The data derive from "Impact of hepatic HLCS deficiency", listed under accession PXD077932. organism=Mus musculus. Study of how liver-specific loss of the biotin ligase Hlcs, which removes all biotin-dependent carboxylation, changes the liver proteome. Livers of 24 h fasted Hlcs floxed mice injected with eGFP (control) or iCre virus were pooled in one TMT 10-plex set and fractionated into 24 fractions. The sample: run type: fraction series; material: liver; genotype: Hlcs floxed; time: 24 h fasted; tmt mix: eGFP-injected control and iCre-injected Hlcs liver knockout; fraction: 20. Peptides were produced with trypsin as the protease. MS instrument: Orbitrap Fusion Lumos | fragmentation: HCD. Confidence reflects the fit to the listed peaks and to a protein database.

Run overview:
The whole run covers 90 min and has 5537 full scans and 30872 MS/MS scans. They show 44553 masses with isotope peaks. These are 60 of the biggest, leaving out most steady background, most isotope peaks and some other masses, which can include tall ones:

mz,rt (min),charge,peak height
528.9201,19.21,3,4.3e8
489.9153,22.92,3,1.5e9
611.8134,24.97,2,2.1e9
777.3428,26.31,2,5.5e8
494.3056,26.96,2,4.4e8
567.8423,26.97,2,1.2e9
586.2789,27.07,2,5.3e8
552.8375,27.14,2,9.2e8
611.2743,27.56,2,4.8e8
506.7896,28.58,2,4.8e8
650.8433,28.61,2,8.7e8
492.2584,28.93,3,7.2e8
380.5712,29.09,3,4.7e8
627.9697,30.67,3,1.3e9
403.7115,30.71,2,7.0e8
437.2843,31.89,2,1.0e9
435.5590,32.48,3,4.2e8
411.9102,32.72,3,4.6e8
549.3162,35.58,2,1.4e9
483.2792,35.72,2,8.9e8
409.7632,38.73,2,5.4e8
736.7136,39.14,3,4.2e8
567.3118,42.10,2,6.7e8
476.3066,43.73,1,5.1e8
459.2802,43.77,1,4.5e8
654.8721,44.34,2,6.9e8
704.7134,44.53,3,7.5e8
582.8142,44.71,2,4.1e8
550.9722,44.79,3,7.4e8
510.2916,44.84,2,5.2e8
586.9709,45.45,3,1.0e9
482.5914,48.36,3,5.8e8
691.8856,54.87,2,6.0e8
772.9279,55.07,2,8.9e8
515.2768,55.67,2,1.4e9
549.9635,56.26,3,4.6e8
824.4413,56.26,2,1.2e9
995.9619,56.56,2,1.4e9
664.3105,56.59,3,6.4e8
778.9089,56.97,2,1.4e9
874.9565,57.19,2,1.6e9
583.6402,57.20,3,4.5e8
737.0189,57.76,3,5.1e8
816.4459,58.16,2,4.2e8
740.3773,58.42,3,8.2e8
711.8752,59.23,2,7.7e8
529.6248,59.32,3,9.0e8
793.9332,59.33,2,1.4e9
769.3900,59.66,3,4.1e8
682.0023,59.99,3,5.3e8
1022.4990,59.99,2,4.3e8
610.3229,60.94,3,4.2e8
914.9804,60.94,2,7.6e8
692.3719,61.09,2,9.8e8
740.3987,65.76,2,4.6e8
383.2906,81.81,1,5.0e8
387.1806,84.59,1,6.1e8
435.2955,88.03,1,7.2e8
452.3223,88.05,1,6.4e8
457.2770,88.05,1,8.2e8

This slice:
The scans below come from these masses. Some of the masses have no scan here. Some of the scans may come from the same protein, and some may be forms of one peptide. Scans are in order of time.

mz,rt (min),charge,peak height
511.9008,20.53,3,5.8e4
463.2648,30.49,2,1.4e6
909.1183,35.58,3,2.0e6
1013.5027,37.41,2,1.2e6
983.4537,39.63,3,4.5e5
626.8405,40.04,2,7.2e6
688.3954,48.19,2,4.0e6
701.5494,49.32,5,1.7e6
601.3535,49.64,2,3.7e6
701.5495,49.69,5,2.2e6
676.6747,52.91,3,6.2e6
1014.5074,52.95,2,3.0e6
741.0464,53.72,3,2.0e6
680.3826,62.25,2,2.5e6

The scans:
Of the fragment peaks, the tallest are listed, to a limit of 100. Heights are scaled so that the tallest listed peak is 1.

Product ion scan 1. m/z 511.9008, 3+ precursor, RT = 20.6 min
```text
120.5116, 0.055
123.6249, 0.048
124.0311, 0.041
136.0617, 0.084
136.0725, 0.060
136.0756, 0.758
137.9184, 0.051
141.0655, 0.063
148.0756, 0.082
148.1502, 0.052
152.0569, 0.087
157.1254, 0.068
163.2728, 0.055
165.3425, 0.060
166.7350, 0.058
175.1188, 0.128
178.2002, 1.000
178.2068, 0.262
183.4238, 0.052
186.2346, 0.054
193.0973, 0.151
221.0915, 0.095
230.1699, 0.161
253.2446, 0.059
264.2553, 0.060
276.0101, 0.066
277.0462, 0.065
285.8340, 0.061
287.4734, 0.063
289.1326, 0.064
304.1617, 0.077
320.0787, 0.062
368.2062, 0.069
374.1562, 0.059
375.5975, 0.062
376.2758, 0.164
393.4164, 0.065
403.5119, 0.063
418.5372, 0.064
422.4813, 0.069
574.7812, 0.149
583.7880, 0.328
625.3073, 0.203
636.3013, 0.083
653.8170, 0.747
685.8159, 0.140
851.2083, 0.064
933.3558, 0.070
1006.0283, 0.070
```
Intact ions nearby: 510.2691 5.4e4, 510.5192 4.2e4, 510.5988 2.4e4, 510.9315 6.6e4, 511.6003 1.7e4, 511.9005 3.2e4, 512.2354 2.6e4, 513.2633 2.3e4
Annotated peaks: nothing assigned
Call: not identified

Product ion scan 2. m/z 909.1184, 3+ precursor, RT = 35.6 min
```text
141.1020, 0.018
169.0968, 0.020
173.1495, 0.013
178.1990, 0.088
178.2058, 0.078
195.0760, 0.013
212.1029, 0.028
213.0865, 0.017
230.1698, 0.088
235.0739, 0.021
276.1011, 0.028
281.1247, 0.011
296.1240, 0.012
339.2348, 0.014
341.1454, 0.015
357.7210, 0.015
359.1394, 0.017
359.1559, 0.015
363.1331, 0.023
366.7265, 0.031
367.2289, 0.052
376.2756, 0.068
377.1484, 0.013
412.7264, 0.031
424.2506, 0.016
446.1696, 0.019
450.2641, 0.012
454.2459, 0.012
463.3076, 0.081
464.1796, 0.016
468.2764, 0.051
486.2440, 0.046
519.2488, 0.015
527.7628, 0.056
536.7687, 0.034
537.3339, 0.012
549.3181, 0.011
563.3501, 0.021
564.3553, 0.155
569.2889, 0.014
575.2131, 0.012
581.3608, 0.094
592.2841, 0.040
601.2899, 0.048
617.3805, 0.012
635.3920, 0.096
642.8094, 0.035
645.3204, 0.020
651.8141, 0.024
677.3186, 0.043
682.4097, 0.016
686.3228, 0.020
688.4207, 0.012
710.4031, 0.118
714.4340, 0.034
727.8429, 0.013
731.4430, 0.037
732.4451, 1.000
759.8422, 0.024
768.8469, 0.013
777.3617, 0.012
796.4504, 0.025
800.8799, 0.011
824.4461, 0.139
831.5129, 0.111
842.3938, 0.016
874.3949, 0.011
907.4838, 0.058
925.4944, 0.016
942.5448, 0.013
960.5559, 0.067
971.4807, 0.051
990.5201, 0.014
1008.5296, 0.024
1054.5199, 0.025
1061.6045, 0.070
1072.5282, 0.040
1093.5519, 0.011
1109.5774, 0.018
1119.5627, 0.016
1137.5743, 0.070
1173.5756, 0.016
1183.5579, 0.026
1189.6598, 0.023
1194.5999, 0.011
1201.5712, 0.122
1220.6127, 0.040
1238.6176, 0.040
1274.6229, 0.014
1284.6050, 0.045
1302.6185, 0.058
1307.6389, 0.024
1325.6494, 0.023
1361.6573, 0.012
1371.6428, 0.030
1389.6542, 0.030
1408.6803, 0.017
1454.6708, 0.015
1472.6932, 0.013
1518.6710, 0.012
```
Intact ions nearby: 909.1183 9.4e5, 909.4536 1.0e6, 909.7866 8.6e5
Annotated peaks:
141.1020  int. PA-CO
169.0968  int. PA
230.1698  intact tag
235.0739  int. SM[+15.9949]
276.1011  int. M[+15.9949]Q
339.2348  a1
341.1454  int. QTE-H2O
357.7210  y5-H2O++
359.1394  int. M[+15.9949]QT-H2O
359.1559  int. QTE
363.1331  int. NM[+15.9949]T
366.7265  y5++
367.2289  b1
376.2756  y1
377.1484  int. M[+15.9949]QT
412.7264  b5++
450.2641  b2-H2O
463.3076  y2
464.1796  int. TSM[+15.9949]Q
468.2764  b2
486.2440  b6++
527.7628  b7-H2O++
536.7687  b7++
563.3501  b3-H2O
564.3553  y3
581.3608  b3
592.2841  b8-H2O++
601.2899  b8++
617.3805  y4-H2O
635.3920  y4
642.8094  b9-H2O++
651.8141  b9++
682.4097  a4
686.3228  b10-H2O++
710.4031  b4
714.4340  y5-H2O
732.4451  y5
759.8422  b11-H2O++
768.8469  b11++
796.4504  a5
824.4461  b5
831.5129  y6
874.3949  b13-H2O++
907.4838  b6-CH4SO
942.5448  y7-H2O
960.5559  y7
971.4807  b6
1008.5296  b7-CH4SO
1054.5199  b7-H2O
1061.6045  y8
1072.5282  b7
1137.5743  b8-CH4SO
1173.5756  a8
1183.5579  b8-H2O
1189.6598  y9
1201.5712  b8
1238.6176  b9-CH4SO
1274.6229  a9
1284.6050  b9-H2O
1302.6185  b9
1325.6494  b10-CH4SO
1361.6573  a10
1371.6428  b10-H2O
1389.6542  b10
1472.6932  b11-CH4SO
1518.6710  b11-H2O
Call: [+229.1629]-HTIENM[+15.9949]TETSM[+15.9949]QTEVPATSK[+229.1629] (very high)
Source protein: Cordon-bleu protein-like 1 (Cobll1, Q3UMF0)

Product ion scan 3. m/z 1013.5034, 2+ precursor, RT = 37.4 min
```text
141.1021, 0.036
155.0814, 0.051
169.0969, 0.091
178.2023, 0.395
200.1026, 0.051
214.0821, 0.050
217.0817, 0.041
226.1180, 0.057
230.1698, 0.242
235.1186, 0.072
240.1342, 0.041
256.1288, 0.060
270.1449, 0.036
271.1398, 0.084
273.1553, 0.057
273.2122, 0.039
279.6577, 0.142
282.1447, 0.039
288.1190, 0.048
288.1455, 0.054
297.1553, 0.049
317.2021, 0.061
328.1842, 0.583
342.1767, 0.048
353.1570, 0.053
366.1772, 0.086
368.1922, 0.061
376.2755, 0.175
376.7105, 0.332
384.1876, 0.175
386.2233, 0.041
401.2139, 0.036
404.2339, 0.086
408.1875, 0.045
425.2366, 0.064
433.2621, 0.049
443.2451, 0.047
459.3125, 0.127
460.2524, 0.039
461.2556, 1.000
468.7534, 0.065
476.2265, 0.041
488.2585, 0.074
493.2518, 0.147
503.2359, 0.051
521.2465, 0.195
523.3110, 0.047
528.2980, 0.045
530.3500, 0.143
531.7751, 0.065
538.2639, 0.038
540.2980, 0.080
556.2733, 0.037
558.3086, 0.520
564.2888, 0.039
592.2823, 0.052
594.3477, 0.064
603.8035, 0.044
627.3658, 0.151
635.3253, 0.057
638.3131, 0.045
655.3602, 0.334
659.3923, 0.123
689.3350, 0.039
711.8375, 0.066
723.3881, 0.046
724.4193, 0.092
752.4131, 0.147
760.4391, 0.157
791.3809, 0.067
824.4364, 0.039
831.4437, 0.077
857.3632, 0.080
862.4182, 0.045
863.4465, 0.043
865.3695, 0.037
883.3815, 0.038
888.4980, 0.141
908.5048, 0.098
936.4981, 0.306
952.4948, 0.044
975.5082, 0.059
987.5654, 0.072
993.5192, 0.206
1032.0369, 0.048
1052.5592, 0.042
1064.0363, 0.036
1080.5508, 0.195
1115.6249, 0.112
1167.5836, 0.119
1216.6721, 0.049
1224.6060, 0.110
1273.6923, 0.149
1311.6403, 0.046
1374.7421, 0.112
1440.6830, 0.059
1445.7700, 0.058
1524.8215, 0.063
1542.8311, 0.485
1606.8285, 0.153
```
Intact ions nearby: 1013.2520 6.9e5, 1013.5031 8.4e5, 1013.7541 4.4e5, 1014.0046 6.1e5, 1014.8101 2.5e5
Annotated peaks: nothing assigned
Call: unknown
Part of the spectrum fits: [+229.1629]-SSGPPPPSGSSGSEAAAGAAAPASQHPATGTGAVQTEAM[+15.9949]K[+229.1629] (4+, m/z 1013.25): y1 376.2755, b2 404.2339, b3 461.2556, y2 523.3110, b4 558.3086, y3 594.3477, b5 655.3602, y4 723.3881, b6 752.4131, y5 824.4364, b8 936.4981, y6 952.4948, b9 993.5192, b10 1080.5508, b11 1167.5836, b12 1224.6060, b13 1311.6403, b14 1440.6830, y14 1606.8285

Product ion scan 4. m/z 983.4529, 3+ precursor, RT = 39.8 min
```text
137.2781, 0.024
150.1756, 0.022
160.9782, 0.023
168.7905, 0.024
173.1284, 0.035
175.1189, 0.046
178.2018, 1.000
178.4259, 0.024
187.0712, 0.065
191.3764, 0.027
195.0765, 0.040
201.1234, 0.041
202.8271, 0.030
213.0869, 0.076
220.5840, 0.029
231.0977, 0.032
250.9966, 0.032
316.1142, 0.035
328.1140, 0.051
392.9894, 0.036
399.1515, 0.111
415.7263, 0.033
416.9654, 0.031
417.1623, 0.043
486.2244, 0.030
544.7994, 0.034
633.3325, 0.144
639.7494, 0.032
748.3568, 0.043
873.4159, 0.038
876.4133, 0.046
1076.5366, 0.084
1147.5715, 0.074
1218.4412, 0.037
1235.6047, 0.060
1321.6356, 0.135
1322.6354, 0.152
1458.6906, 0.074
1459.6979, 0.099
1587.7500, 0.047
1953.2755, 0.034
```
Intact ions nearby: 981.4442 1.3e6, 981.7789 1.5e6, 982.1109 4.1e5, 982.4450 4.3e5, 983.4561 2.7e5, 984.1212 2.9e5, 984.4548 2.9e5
Annotated peaks:
175.1189  y1
187.0712  b2
316.1142  b3
399.1515  b4-H2O
417.1623  b4
633.3325  y6
748.3568  y7
876.4133  y8
1076.5366  y10
1147.5715  y11
1321.6356  y13
1322.6354  y13 isotope
1458.6906  y14
1459.6979  y14 isotope
Call: ADETVQTSDGSISAQHSSASLQDSVNASR (high)
Source protein: Cordon-bleu protein-like 1 (Cobll1, Q3UMF0)

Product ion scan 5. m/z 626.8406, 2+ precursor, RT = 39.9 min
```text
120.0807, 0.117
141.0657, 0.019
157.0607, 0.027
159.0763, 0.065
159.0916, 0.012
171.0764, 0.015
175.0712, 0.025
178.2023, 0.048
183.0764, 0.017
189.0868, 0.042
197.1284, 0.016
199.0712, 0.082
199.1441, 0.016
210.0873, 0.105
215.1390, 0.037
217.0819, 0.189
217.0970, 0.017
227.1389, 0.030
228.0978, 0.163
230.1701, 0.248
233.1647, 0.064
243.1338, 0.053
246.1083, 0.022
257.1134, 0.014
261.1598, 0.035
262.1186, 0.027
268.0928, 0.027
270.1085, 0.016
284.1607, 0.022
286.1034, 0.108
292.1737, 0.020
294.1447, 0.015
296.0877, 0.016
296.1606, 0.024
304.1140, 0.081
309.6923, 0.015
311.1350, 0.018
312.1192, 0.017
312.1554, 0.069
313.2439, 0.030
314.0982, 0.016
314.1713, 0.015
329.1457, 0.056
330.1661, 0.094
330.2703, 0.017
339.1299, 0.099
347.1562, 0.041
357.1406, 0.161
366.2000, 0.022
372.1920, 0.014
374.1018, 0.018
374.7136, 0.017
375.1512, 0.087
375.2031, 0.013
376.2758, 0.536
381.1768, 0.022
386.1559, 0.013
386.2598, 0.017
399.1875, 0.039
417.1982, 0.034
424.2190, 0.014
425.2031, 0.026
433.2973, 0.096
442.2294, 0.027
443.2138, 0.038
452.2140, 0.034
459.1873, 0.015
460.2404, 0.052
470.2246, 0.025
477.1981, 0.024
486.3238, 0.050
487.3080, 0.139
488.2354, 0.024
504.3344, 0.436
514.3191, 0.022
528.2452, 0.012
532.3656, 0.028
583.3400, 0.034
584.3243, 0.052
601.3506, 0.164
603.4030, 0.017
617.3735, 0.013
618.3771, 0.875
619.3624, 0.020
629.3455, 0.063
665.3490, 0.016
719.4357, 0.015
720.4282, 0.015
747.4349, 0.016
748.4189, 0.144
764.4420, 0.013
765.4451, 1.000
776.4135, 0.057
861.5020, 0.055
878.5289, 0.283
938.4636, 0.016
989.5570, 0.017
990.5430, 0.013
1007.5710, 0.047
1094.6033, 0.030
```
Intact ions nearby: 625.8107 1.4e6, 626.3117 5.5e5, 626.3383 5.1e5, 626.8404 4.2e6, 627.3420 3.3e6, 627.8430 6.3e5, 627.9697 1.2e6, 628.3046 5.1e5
Annotated peaks:
120.0807  immonium F
141.0657  b2-H2O
157.0607  int. SS-H2O
159.0763  b2
175.0712  int. SS
189.0868  int. SE-CO
199.0712  int. SE-H2O
215.1390  int. EL-CO
217.0819  int. SE
228.0978  b3-H2O
230.1701  intact tag
233.1647  int. LF-CO
243.1338  int. EL
246.1083  b3
261.1598  int. LF
262.1186  int. FN
286.1034  int. SSE-H2O
304.1140  int. SSE
312.1554  int. SEL-H2O
330.1661  int. SEL
347.1562  a4
357.1406  b4-H2O
374.7136  y4-NH3++
375.1512  b4
375.2031  int. LFN
376.2758  y1
417.1982  int. SSEL
460.2404  a5
470.2246  b5-H2O
486.3238  y2-H2O
487.3080  y2-NH3
488.2354  b5
504.3344  y2
601.3506  y3-NH3
618.3771  y3
747.4349  y4-H2O
748.4189  y4-NH3
765.4451  y4
861.5020  y5-NH3
878.5289  y5
989.5570  y6-H2O
990.5430  y6-NH3
1007.5710  y6
1094.6033  y7
Call: ASSELFNQK[+229.1629] (very high)
Source protein: Hydroxymethylglutaryl-CoA synthase, cytoplasmic (Hmgcs1, Q8JZK9)

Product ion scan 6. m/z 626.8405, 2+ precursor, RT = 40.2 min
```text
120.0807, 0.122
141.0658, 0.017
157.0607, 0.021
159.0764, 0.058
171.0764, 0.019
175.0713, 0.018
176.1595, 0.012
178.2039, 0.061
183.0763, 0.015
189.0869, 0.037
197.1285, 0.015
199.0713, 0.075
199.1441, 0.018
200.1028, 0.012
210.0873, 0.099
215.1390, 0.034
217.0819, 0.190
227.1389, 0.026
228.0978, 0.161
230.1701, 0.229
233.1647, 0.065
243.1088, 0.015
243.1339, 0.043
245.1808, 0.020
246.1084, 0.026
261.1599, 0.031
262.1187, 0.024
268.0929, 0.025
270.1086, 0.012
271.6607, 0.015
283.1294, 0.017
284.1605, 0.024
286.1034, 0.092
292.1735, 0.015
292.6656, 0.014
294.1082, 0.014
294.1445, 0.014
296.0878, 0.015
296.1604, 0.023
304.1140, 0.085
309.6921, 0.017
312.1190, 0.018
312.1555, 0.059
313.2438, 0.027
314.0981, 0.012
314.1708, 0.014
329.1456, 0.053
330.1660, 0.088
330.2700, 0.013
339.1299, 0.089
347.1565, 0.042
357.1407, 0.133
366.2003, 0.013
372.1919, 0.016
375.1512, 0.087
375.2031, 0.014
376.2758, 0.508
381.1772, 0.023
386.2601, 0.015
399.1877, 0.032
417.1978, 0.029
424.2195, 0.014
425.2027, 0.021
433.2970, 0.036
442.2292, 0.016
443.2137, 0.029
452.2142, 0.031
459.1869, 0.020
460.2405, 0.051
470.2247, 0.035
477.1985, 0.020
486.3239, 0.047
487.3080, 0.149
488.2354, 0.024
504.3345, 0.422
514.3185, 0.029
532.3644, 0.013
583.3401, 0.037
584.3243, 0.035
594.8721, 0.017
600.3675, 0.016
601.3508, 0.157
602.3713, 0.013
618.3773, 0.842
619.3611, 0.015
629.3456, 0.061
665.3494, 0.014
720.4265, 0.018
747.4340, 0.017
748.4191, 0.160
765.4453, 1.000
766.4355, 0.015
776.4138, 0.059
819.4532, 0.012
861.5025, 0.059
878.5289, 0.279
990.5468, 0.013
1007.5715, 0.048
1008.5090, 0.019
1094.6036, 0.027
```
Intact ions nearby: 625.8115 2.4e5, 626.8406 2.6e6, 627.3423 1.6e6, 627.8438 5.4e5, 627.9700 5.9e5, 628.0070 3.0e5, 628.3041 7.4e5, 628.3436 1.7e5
The same precursor as scan 5 and at about the same time. Recurring here: scan 5's b5, y1, y2, y3, y4, y5, y6 and y7.
Annotated peaks:
120.0807  immonium F
141.0658  b2-H2O
157.0607  int. SS-H2O
159.0764  b2
175.0713  int. SS
189.0869  int. SE-CO
199.0713  int. SE-H2O
215.1390  int. EL-CO
217.0819  int. SE
228.0978  b3-H2O
230.1701  intact tag
233.1647  int. LF-CO
243.1088  int. NQ
243.1339  int. EL
246.1084  b3
261.1599  int. LF
262.1187  int. FN
286.1034  int. SSE-H2O
304.1140  int. SSE
312.1555  int. SEL-H2O
330.1660  int. SEL
347.1565  a4
357.1407  b4-H2O
375.1512  b4
375.2031  int. LFN
376.2758  y1
417.1978  int. SSEL
460.2405  a5
470.2247  b5-H2O
486.3239  y2-H2O
487.3080  y2-NH3
488.2354  b5
504.3345  y2
600.3675  y3-H2O
601.3508  y3-NH3
618.3773  y3
747.4340  y4-H2O
748.4191  y4-NH3
765.4453  y4
861.5025  y5-NH3
878.5289  y5
990.5468  y6-NH3
1007.5715  y6
1094.6036  y7
Call: ASSELFNQK[+229.1629] (very high)
Source protein: Hydroxymethylglutaryl-CoA synthase, cytoplasmic (Hmgcs1, Q8JZK9)

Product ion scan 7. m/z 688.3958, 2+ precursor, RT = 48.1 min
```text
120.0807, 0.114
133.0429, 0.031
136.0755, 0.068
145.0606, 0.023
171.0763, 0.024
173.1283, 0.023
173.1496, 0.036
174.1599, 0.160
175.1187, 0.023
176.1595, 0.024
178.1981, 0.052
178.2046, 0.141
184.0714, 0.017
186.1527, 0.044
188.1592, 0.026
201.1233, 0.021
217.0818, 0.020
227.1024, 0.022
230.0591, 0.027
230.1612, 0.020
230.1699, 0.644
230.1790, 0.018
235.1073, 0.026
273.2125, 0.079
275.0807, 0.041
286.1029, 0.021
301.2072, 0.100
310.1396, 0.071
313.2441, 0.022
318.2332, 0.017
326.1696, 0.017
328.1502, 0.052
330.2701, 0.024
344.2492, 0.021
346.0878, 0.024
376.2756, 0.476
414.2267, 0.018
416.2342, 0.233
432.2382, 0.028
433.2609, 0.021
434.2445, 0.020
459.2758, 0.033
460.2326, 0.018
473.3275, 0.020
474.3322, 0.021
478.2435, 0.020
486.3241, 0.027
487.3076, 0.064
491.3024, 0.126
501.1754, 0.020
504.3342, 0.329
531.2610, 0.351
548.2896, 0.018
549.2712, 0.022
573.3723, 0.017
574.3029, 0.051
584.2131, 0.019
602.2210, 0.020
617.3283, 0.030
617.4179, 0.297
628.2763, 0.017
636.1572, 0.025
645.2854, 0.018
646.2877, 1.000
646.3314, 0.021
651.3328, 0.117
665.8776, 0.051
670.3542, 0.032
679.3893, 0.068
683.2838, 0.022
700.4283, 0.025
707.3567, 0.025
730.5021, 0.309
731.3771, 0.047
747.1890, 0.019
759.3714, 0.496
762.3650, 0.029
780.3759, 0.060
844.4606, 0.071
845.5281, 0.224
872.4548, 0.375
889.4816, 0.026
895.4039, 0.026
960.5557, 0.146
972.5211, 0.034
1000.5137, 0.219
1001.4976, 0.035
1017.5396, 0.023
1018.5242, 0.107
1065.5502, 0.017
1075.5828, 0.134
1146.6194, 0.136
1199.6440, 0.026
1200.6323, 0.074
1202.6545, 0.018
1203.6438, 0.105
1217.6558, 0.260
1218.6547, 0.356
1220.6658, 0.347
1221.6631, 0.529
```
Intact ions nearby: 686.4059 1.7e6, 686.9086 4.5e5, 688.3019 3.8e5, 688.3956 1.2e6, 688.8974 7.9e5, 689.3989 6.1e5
Annotated peaks:
230.1699  intact tag
273.2125  a1
301.2072  b1
346.0878  int. DDD
376.2756  y1
416.2342  b2
486.3241  y2-H2O
487.3076  y2-NH3
504.3342  y2
531.2610  b3
617.4179  y3
628.2763  b4-H2O
646.2877  b4
679.3893  precursor-H2O++
730.5021  y4
731.3771  a5
759.3714  b5
844.4606  a6
845.5281  y5
872.4548  b6
960.5557  y6
972.5211  a7
1000.5137  b7
1075.5828  y7
Call: [+229.1629]-ADDDIIQK[+229.1629] (very high)
Source protein: Cordon-bleu protein-like 1 (Cobll1, Q3UMF0)

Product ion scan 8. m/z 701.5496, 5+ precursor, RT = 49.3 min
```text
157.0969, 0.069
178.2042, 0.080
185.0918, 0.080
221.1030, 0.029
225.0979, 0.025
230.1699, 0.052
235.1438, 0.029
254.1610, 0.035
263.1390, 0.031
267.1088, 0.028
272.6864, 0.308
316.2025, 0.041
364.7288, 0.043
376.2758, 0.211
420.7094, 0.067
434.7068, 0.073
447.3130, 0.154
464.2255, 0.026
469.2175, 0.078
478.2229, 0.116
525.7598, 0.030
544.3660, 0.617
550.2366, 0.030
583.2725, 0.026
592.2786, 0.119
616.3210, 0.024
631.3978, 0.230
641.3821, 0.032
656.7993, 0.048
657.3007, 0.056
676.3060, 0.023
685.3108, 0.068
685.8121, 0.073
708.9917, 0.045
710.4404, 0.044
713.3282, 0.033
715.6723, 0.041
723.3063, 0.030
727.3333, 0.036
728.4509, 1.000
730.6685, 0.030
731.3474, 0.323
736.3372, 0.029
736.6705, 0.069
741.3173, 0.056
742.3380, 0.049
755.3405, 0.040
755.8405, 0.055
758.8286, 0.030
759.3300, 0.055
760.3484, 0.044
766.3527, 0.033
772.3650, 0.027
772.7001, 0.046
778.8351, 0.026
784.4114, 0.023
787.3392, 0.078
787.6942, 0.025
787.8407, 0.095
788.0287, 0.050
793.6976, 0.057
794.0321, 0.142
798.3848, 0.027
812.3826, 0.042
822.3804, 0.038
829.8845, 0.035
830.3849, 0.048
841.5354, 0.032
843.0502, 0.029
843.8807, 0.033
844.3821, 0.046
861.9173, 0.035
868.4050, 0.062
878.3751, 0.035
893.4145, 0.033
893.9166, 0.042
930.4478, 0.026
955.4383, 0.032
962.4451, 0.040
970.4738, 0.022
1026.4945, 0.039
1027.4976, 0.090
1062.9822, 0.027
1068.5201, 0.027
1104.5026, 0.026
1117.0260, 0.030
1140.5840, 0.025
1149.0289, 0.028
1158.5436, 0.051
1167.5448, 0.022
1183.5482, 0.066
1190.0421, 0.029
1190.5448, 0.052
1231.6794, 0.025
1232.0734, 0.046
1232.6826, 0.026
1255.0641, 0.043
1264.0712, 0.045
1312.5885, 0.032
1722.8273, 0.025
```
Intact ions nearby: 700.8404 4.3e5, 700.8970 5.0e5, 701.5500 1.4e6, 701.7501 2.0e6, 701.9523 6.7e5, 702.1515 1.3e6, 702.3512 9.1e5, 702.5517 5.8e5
Annotated peaks:
157.0969  int. PS-CO
185.0918  int. PS
225.0979  int. HS
230.1699  intact tag
254.1610  b2
267.1088  int. EH
272.6864  y3++
316.2025  y4++
364.7288  y5++
376.2758  y1
434.7068  b7++
447.3130  y2
469.2175  b8-H2O++
478.2229  b8++
525.7598  b9-H2O++
544.3660  y3
583.2725  b10-H2O++
592.2786  b10++
616.3210  b5
631.3978  y4
656.7993  b11++
657.3007  b11++ isotope
676.3060  b12-H2O++
685.3108  b12++
685.8121  b12++ isotope
710.4404  y5-H2O
728.4509  y5
731.3474  b6
742.3380  b20+++
758.8286  b13++
787.3392  b14++
787.8407  b14++ isotope
841.5354  y6
843.8807  b15++
844.3821  b15++ isotope
868.4050  b7
893.4145  b16++
893.9166  b16++ isotope
955.4383  b8
1068.5201  b9
1104.5026  b20-NH3++
1183.5482  b10
1190.0421  b22-H2O++
1190.5448  b22-NH3++
1255.0641  b23-NH3++
1312.5885  b11
Call: RPFTNDHSLDEGM[+15.9949]GLVHSNTATEHIPSPAK[+229.1629] (very high)
Source protein: Hydroxymethylglutaryl-CoA synthase, cytoplasmic (Hmgcs1, Q8JZK9)

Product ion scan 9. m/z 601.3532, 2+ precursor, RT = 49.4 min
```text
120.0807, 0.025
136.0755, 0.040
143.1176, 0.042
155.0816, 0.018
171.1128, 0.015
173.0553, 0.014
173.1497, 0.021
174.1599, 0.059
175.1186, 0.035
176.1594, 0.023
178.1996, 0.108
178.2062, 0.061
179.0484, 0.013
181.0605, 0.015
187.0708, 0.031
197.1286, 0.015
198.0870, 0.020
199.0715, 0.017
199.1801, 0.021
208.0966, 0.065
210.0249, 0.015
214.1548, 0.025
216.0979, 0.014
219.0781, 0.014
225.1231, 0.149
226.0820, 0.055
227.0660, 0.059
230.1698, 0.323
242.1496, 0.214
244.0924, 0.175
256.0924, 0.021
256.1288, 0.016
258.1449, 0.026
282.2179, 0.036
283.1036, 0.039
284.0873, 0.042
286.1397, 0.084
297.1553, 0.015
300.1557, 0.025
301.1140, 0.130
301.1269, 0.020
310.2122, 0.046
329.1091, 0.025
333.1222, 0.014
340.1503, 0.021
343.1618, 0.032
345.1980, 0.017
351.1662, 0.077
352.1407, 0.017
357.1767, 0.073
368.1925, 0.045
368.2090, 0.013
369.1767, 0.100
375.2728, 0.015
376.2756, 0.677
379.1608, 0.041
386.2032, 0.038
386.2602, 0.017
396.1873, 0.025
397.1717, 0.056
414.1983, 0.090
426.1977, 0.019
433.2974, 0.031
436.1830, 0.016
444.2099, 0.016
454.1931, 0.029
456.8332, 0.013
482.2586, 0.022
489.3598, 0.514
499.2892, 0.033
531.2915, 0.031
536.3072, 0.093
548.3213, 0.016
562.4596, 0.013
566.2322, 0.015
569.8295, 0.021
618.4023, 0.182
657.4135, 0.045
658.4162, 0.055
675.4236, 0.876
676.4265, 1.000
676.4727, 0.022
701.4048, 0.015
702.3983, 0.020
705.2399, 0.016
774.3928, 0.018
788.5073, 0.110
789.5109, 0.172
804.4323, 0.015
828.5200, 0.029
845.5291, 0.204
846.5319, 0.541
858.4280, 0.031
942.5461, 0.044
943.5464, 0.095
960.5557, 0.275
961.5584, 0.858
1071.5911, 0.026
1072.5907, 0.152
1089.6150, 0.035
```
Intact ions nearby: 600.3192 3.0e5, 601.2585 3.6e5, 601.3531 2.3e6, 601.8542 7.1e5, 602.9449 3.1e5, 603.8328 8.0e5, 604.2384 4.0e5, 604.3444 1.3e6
Annotated peaks:
143.1176  int. GL-CO
171.1128  int. GL
173.0553  int. DG
187.0708  int. GE
214.1548  a2
216.0979  int. QD-CO
225.1231  b2-NH3
230.1698  intact tag
242.1496  b2
244.0924  int. QD
286.1397  int. DGL
300.1557  int. LGE
301.1140  int. QDG
340.1503  b3-NH3
343.1618  int. DGLG
357.1767  b3
376.2756  y1
386.2032  a4
396.1873  b4-H2O
397.1717  b4-NH3
414.1983  b4
489.3598  y2
618.4023  y3
657.4135  y4-H2O
675.4236  y4
788.5073  y5
845.5291  y6
942.5461  y7-H2O
960.5557  y7
1071.5911  y8-NH3
Call: IQDGLGELK[+229.1629] (very high)
Source protein: Cullin-1 (Cul1, Q9WTX6)

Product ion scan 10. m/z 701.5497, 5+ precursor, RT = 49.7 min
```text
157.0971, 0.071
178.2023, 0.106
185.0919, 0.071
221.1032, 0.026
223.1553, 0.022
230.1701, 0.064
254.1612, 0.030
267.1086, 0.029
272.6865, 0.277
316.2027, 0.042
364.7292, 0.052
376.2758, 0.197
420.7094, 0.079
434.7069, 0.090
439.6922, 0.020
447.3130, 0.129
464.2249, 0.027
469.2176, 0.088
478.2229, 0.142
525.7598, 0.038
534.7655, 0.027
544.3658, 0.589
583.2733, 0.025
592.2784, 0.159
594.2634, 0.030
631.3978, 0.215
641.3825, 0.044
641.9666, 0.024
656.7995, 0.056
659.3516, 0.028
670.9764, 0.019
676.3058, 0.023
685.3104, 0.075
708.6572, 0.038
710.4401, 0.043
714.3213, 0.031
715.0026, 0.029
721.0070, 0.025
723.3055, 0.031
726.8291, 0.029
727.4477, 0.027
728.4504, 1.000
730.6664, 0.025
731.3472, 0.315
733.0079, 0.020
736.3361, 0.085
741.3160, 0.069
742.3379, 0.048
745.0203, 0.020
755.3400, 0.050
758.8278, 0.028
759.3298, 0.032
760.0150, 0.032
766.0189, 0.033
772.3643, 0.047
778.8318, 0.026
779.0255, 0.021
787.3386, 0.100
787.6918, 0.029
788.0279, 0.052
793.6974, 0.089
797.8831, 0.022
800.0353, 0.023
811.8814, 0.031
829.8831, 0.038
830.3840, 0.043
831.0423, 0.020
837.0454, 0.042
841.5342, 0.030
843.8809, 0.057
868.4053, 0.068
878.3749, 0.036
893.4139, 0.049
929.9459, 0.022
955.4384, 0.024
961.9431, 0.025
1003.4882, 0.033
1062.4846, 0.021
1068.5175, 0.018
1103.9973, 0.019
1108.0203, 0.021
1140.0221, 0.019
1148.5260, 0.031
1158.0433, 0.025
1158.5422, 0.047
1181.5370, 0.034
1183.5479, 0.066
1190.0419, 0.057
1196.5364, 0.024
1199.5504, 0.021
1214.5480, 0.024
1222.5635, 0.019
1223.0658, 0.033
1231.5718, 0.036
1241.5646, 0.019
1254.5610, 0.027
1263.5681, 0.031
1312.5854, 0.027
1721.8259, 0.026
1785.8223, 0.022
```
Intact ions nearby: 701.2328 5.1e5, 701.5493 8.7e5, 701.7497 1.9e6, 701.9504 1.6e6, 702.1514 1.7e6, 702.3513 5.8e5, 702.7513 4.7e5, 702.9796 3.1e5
Same precursor as scan 8 and at about the same time. Shared peaks include scan 8's y2, y3, y3++, y4, y4++, y5, y5++ and y6.
Annotated peaks:
157.0971  int. PS-CO
185.0919  int. PS
230.1701  intact tag
254.1612  b2
267.1086  int. EH
272.6865  y3++
316.2027  y4++
364.7292  y5++
376.2758  y1
434.7069  b7++
447.3130  y2
469.2176  b8-H2O++
478.2229  b8++
525.7598  b9-H2O++
534.7655  b9++
544.3658  y3
583.2733  b10-H2O++
592.2784  b10++
631.3978  y4
656.7995  b11++
676.3058  b12-H2O++
685.3104  b12++
708.6572  b19+++
710.4401  y5-H2O
714.3213  b6-NH3
728.4504  y5
731.3472  b6
742.3379  b20+++
758.8278  b13++
759.3298  b13++ isotope
766.0189  b21+++
778.8318  b14-NH3++
787.3386  b14++
841.5342  y6
843.8809  b15++
868.4053  b7
893.4139  b16++
955.4384  b8
961.9431  b17++
1062.4846  b19++
1068.5175  b9
1103.9973  b20-H2O++
1148.5260  b21++
1183.5479  b10
1190.0419  b22-H2O++
1254.5610  b23-H2O++
1263.5681  b23++
1312.5854  b11
1721.8259  b16-CH4SO
1785.8223  b16
Call: RPFTNDHSLDEGM[+15.9949]GLVHSNTATEHIPSPAK[+229.1629] (very high)
Source protein: Hydroxymethylglutaryl-CoA synthase, cytoplasmic (Hmgcs1, Q8JZK9)

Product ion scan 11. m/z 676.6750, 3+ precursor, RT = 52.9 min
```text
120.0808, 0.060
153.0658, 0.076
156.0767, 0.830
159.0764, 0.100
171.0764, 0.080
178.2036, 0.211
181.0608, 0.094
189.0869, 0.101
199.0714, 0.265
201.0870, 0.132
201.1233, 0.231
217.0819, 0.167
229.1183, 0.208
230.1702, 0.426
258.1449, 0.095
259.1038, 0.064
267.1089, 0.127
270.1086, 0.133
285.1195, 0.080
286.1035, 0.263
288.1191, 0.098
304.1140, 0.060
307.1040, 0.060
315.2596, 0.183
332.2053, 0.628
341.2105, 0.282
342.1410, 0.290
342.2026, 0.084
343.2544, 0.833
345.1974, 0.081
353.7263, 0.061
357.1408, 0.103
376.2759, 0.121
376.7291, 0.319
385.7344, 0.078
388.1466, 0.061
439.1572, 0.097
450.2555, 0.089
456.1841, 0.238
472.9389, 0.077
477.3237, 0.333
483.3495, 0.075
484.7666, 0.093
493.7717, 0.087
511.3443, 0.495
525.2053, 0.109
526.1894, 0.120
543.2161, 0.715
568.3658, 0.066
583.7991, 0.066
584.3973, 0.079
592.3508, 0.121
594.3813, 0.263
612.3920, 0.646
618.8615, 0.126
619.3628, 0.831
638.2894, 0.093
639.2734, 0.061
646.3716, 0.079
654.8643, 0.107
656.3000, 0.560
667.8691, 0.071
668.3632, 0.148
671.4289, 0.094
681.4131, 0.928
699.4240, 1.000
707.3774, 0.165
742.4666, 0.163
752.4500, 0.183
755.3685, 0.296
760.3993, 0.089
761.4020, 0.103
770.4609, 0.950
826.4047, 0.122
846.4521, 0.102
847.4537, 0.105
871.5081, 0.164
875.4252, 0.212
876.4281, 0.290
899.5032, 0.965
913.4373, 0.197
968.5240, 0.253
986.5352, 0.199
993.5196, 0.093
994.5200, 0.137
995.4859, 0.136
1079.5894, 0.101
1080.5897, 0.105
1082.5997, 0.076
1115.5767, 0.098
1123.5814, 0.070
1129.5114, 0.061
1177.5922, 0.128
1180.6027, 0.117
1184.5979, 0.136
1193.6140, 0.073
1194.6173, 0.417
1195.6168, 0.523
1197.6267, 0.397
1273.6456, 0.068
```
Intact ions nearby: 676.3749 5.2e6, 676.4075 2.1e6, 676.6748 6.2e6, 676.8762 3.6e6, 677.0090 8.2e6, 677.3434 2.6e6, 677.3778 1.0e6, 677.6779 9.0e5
Annotated peaks:
156.0767  y1
159.0764  int. SA
171.0764  int. TS-H2O
189.0869  int. TS
199.0714  int. ES-H2O
201.0870  int. AE
201.1233  int. IS
217.0819  int. ES
230.1702  intact tag
258.1449  int. SAV
259.1038  int. SNG
267.1089  y2-H2O
270.1086  int. SAE-H2O
285.1195  y2
286.1035  int. SES-H2O
288.1191  int. SAE
304.1140  int. SES
315.2596  a1
342.1410  y3
343.2544  b1
388.1466  int. SNGE
439.1572  y4-NH3
456.1841  y4
483.3495  a3
511.3443  b3
525.2053  y5-H2O
526.1894  y5-NH3
543.2161  y5
584.3973  a4
594.3813  b4-H2O
612.3920  b4
638.2894  y6-H2O
639.2734  y6-NH3
656.3000  y6
671.4289  a5
681.4131  b5-H2O
699.4240  b5
742.4666  a6
752.4500  b6-H2O
755.3685  y7
770.4609  b6
826.4047  y8
871.5081  a7
899.5032  b7
913.4373  y9
968.5240  b8-H2O
986.5352  b8
1115.5767  b9
1129.5114  y11
1184.5979  b10-H2O
1273.6456  b11
Call: [+229.1629]-LPATSAESESAVISNGEH (very high)
Source protein: Hydroxymethylglutaryl-CoA synthase, cytoplasmic (Hmgcs1, Q8JZK9)

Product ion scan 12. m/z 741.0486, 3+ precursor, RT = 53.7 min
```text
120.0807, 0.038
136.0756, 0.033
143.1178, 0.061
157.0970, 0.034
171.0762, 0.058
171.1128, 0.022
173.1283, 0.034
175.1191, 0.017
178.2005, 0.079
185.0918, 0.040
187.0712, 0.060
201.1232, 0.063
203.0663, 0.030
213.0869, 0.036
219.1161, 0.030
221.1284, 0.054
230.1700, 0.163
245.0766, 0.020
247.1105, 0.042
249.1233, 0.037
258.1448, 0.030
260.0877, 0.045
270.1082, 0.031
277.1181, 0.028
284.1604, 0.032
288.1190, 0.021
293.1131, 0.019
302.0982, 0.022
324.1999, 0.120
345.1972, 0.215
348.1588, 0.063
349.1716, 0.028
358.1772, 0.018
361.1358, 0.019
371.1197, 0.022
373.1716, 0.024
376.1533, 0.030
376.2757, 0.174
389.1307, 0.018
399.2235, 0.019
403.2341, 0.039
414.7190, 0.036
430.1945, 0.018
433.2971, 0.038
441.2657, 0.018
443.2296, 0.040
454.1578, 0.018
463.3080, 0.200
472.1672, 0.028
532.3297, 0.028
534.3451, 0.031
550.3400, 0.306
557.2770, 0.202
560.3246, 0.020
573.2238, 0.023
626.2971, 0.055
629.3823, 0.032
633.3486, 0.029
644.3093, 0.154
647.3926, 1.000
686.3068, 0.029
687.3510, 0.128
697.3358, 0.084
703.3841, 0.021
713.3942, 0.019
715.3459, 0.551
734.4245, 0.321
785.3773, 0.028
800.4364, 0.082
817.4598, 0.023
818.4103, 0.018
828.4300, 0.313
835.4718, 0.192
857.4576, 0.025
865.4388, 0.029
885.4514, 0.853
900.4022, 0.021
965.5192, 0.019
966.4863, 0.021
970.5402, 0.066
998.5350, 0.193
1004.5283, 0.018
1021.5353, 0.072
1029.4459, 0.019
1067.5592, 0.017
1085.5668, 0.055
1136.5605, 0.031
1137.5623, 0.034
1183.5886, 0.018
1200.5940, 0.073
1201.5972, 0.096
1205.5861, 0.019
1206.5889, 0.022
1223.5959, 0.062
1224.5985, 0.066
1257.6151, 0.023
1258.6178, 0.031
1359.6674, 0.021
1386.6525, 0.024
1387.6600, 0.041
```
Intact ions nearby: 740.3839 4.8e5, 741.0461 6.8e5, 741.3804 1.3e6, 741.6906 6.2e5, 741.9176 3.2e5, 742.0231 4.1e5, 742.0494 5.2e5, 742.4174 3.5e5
Annotated peaks:
143.1178  int. LG-CO
157.0970  int. SP-CO
171.1128  int. LG
173.1283  int. IS-CO
185.0918  int. SP
187.0712  int. GE
201.1232  int. IS
203.0663  int. DS
213.0869  int. PD
230.1700  intact tag
258.1448  int. GIS
260.0877  int. SDG
270.1082  int. GET-H2O
288.1190  int. GET
302.0982  int. DGE
324.1999  y4++
345.1972  b1
373.1716  int. GISD
376.2757  y1
389.1307  int. SDGE
463.3080  y2
532.3297  y3-H2O
550.3400  y3
557.2770  b3
626.2971  b4-H2O
629.3823  y4-H2O
644.3093  b4
647.3926  y4
687.3510  a5
697.3358  b5-H2O
715.3459  b5
734.4245  y5
800.4364  a6
817.4598  y6-H2O
828.4300  b6
835.4718  y6
857.4576  a7
885.4514  b7
970.5402  a8
998.5350  b8
1021.5353  y8
1067.5592  b9-H2O
1085.5668  b9
1136.5605  y9
1137.5623  y9 isotope
1200.5940  b10
1201.5972  b10 isotope
1205.5861  y10-H2O
1206.5889  y10-H2O isotope
1223.5959  y10
1224.5985  y10 isotope
1257.6151  b11
1258.6178  b11 isotope
1386.6525  b12
Call: [+229.1629]-DPDSALGISDGETSPSSK[+229.1629] (very high)
Source protein: Cordon-bleu protein-like 1 (Cobll1, Q3UMF0)

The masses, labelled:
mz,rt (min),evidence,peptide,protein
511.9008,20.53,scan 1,no label,-
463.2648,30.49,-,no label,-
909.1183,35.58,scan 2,[+229.1629]-HTIENM[+15.9949]TETSM[+15.9949]QTEVPATSK[+229.1629],Cobll1
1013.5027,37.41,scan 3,no label,-
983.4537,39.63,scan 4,ADETVQTSDGSISAQHSSASLQDSVNASR,Cobll1
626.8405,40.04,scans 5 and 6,ASSELFNQK[+229.1629],Hmgcs1
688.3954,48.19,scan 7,[+229.1629]-ADDDIIQK[+229.1629],Cobll1
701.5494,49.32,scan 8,RPFTNDHSLDEGM[+15.9949]GLVHSNTATEHIPSPAK[+229.1629],Hmgcs1
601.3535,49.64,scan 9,IQDGLGELK[+229.1629],Cul1
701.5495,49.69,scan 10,RPFTNDHSLDEGM[+15.9949]GLVHSNTATEHIPSPAK[+229.1629],Hmgcs1
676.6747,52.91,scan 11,[+229.1629]-LPATSAESESAVISNGEH,Hmgcs1
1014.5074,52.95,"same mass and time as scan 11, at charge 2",[+229.1629]-LPATSAESESAVISNGEH,Hmgcs1
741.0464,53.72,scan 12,[+229.1629]-DPDSALGISDGETSPSSK[+229.1629],Cobll1
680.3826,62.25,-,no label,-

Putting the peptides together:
- Scans 2, 4, 7 and 12: 4 peptides of Cordon-bleu protein-like 1 (Cobll1, Q3UMF0). These scans cover residues 538-555, 711-739, 851-870 and 1016-1023 of its 1273 residues.
- Scans 5, 6, 8, 10 and 11: 3 peptides of Hydroxymethylglutaryl-CoA synthase, cytoplasmic (Hmgcs1, Q8JZK9). These scans cover residues 322-330, 469-498 and 503-520 of its 520 residues.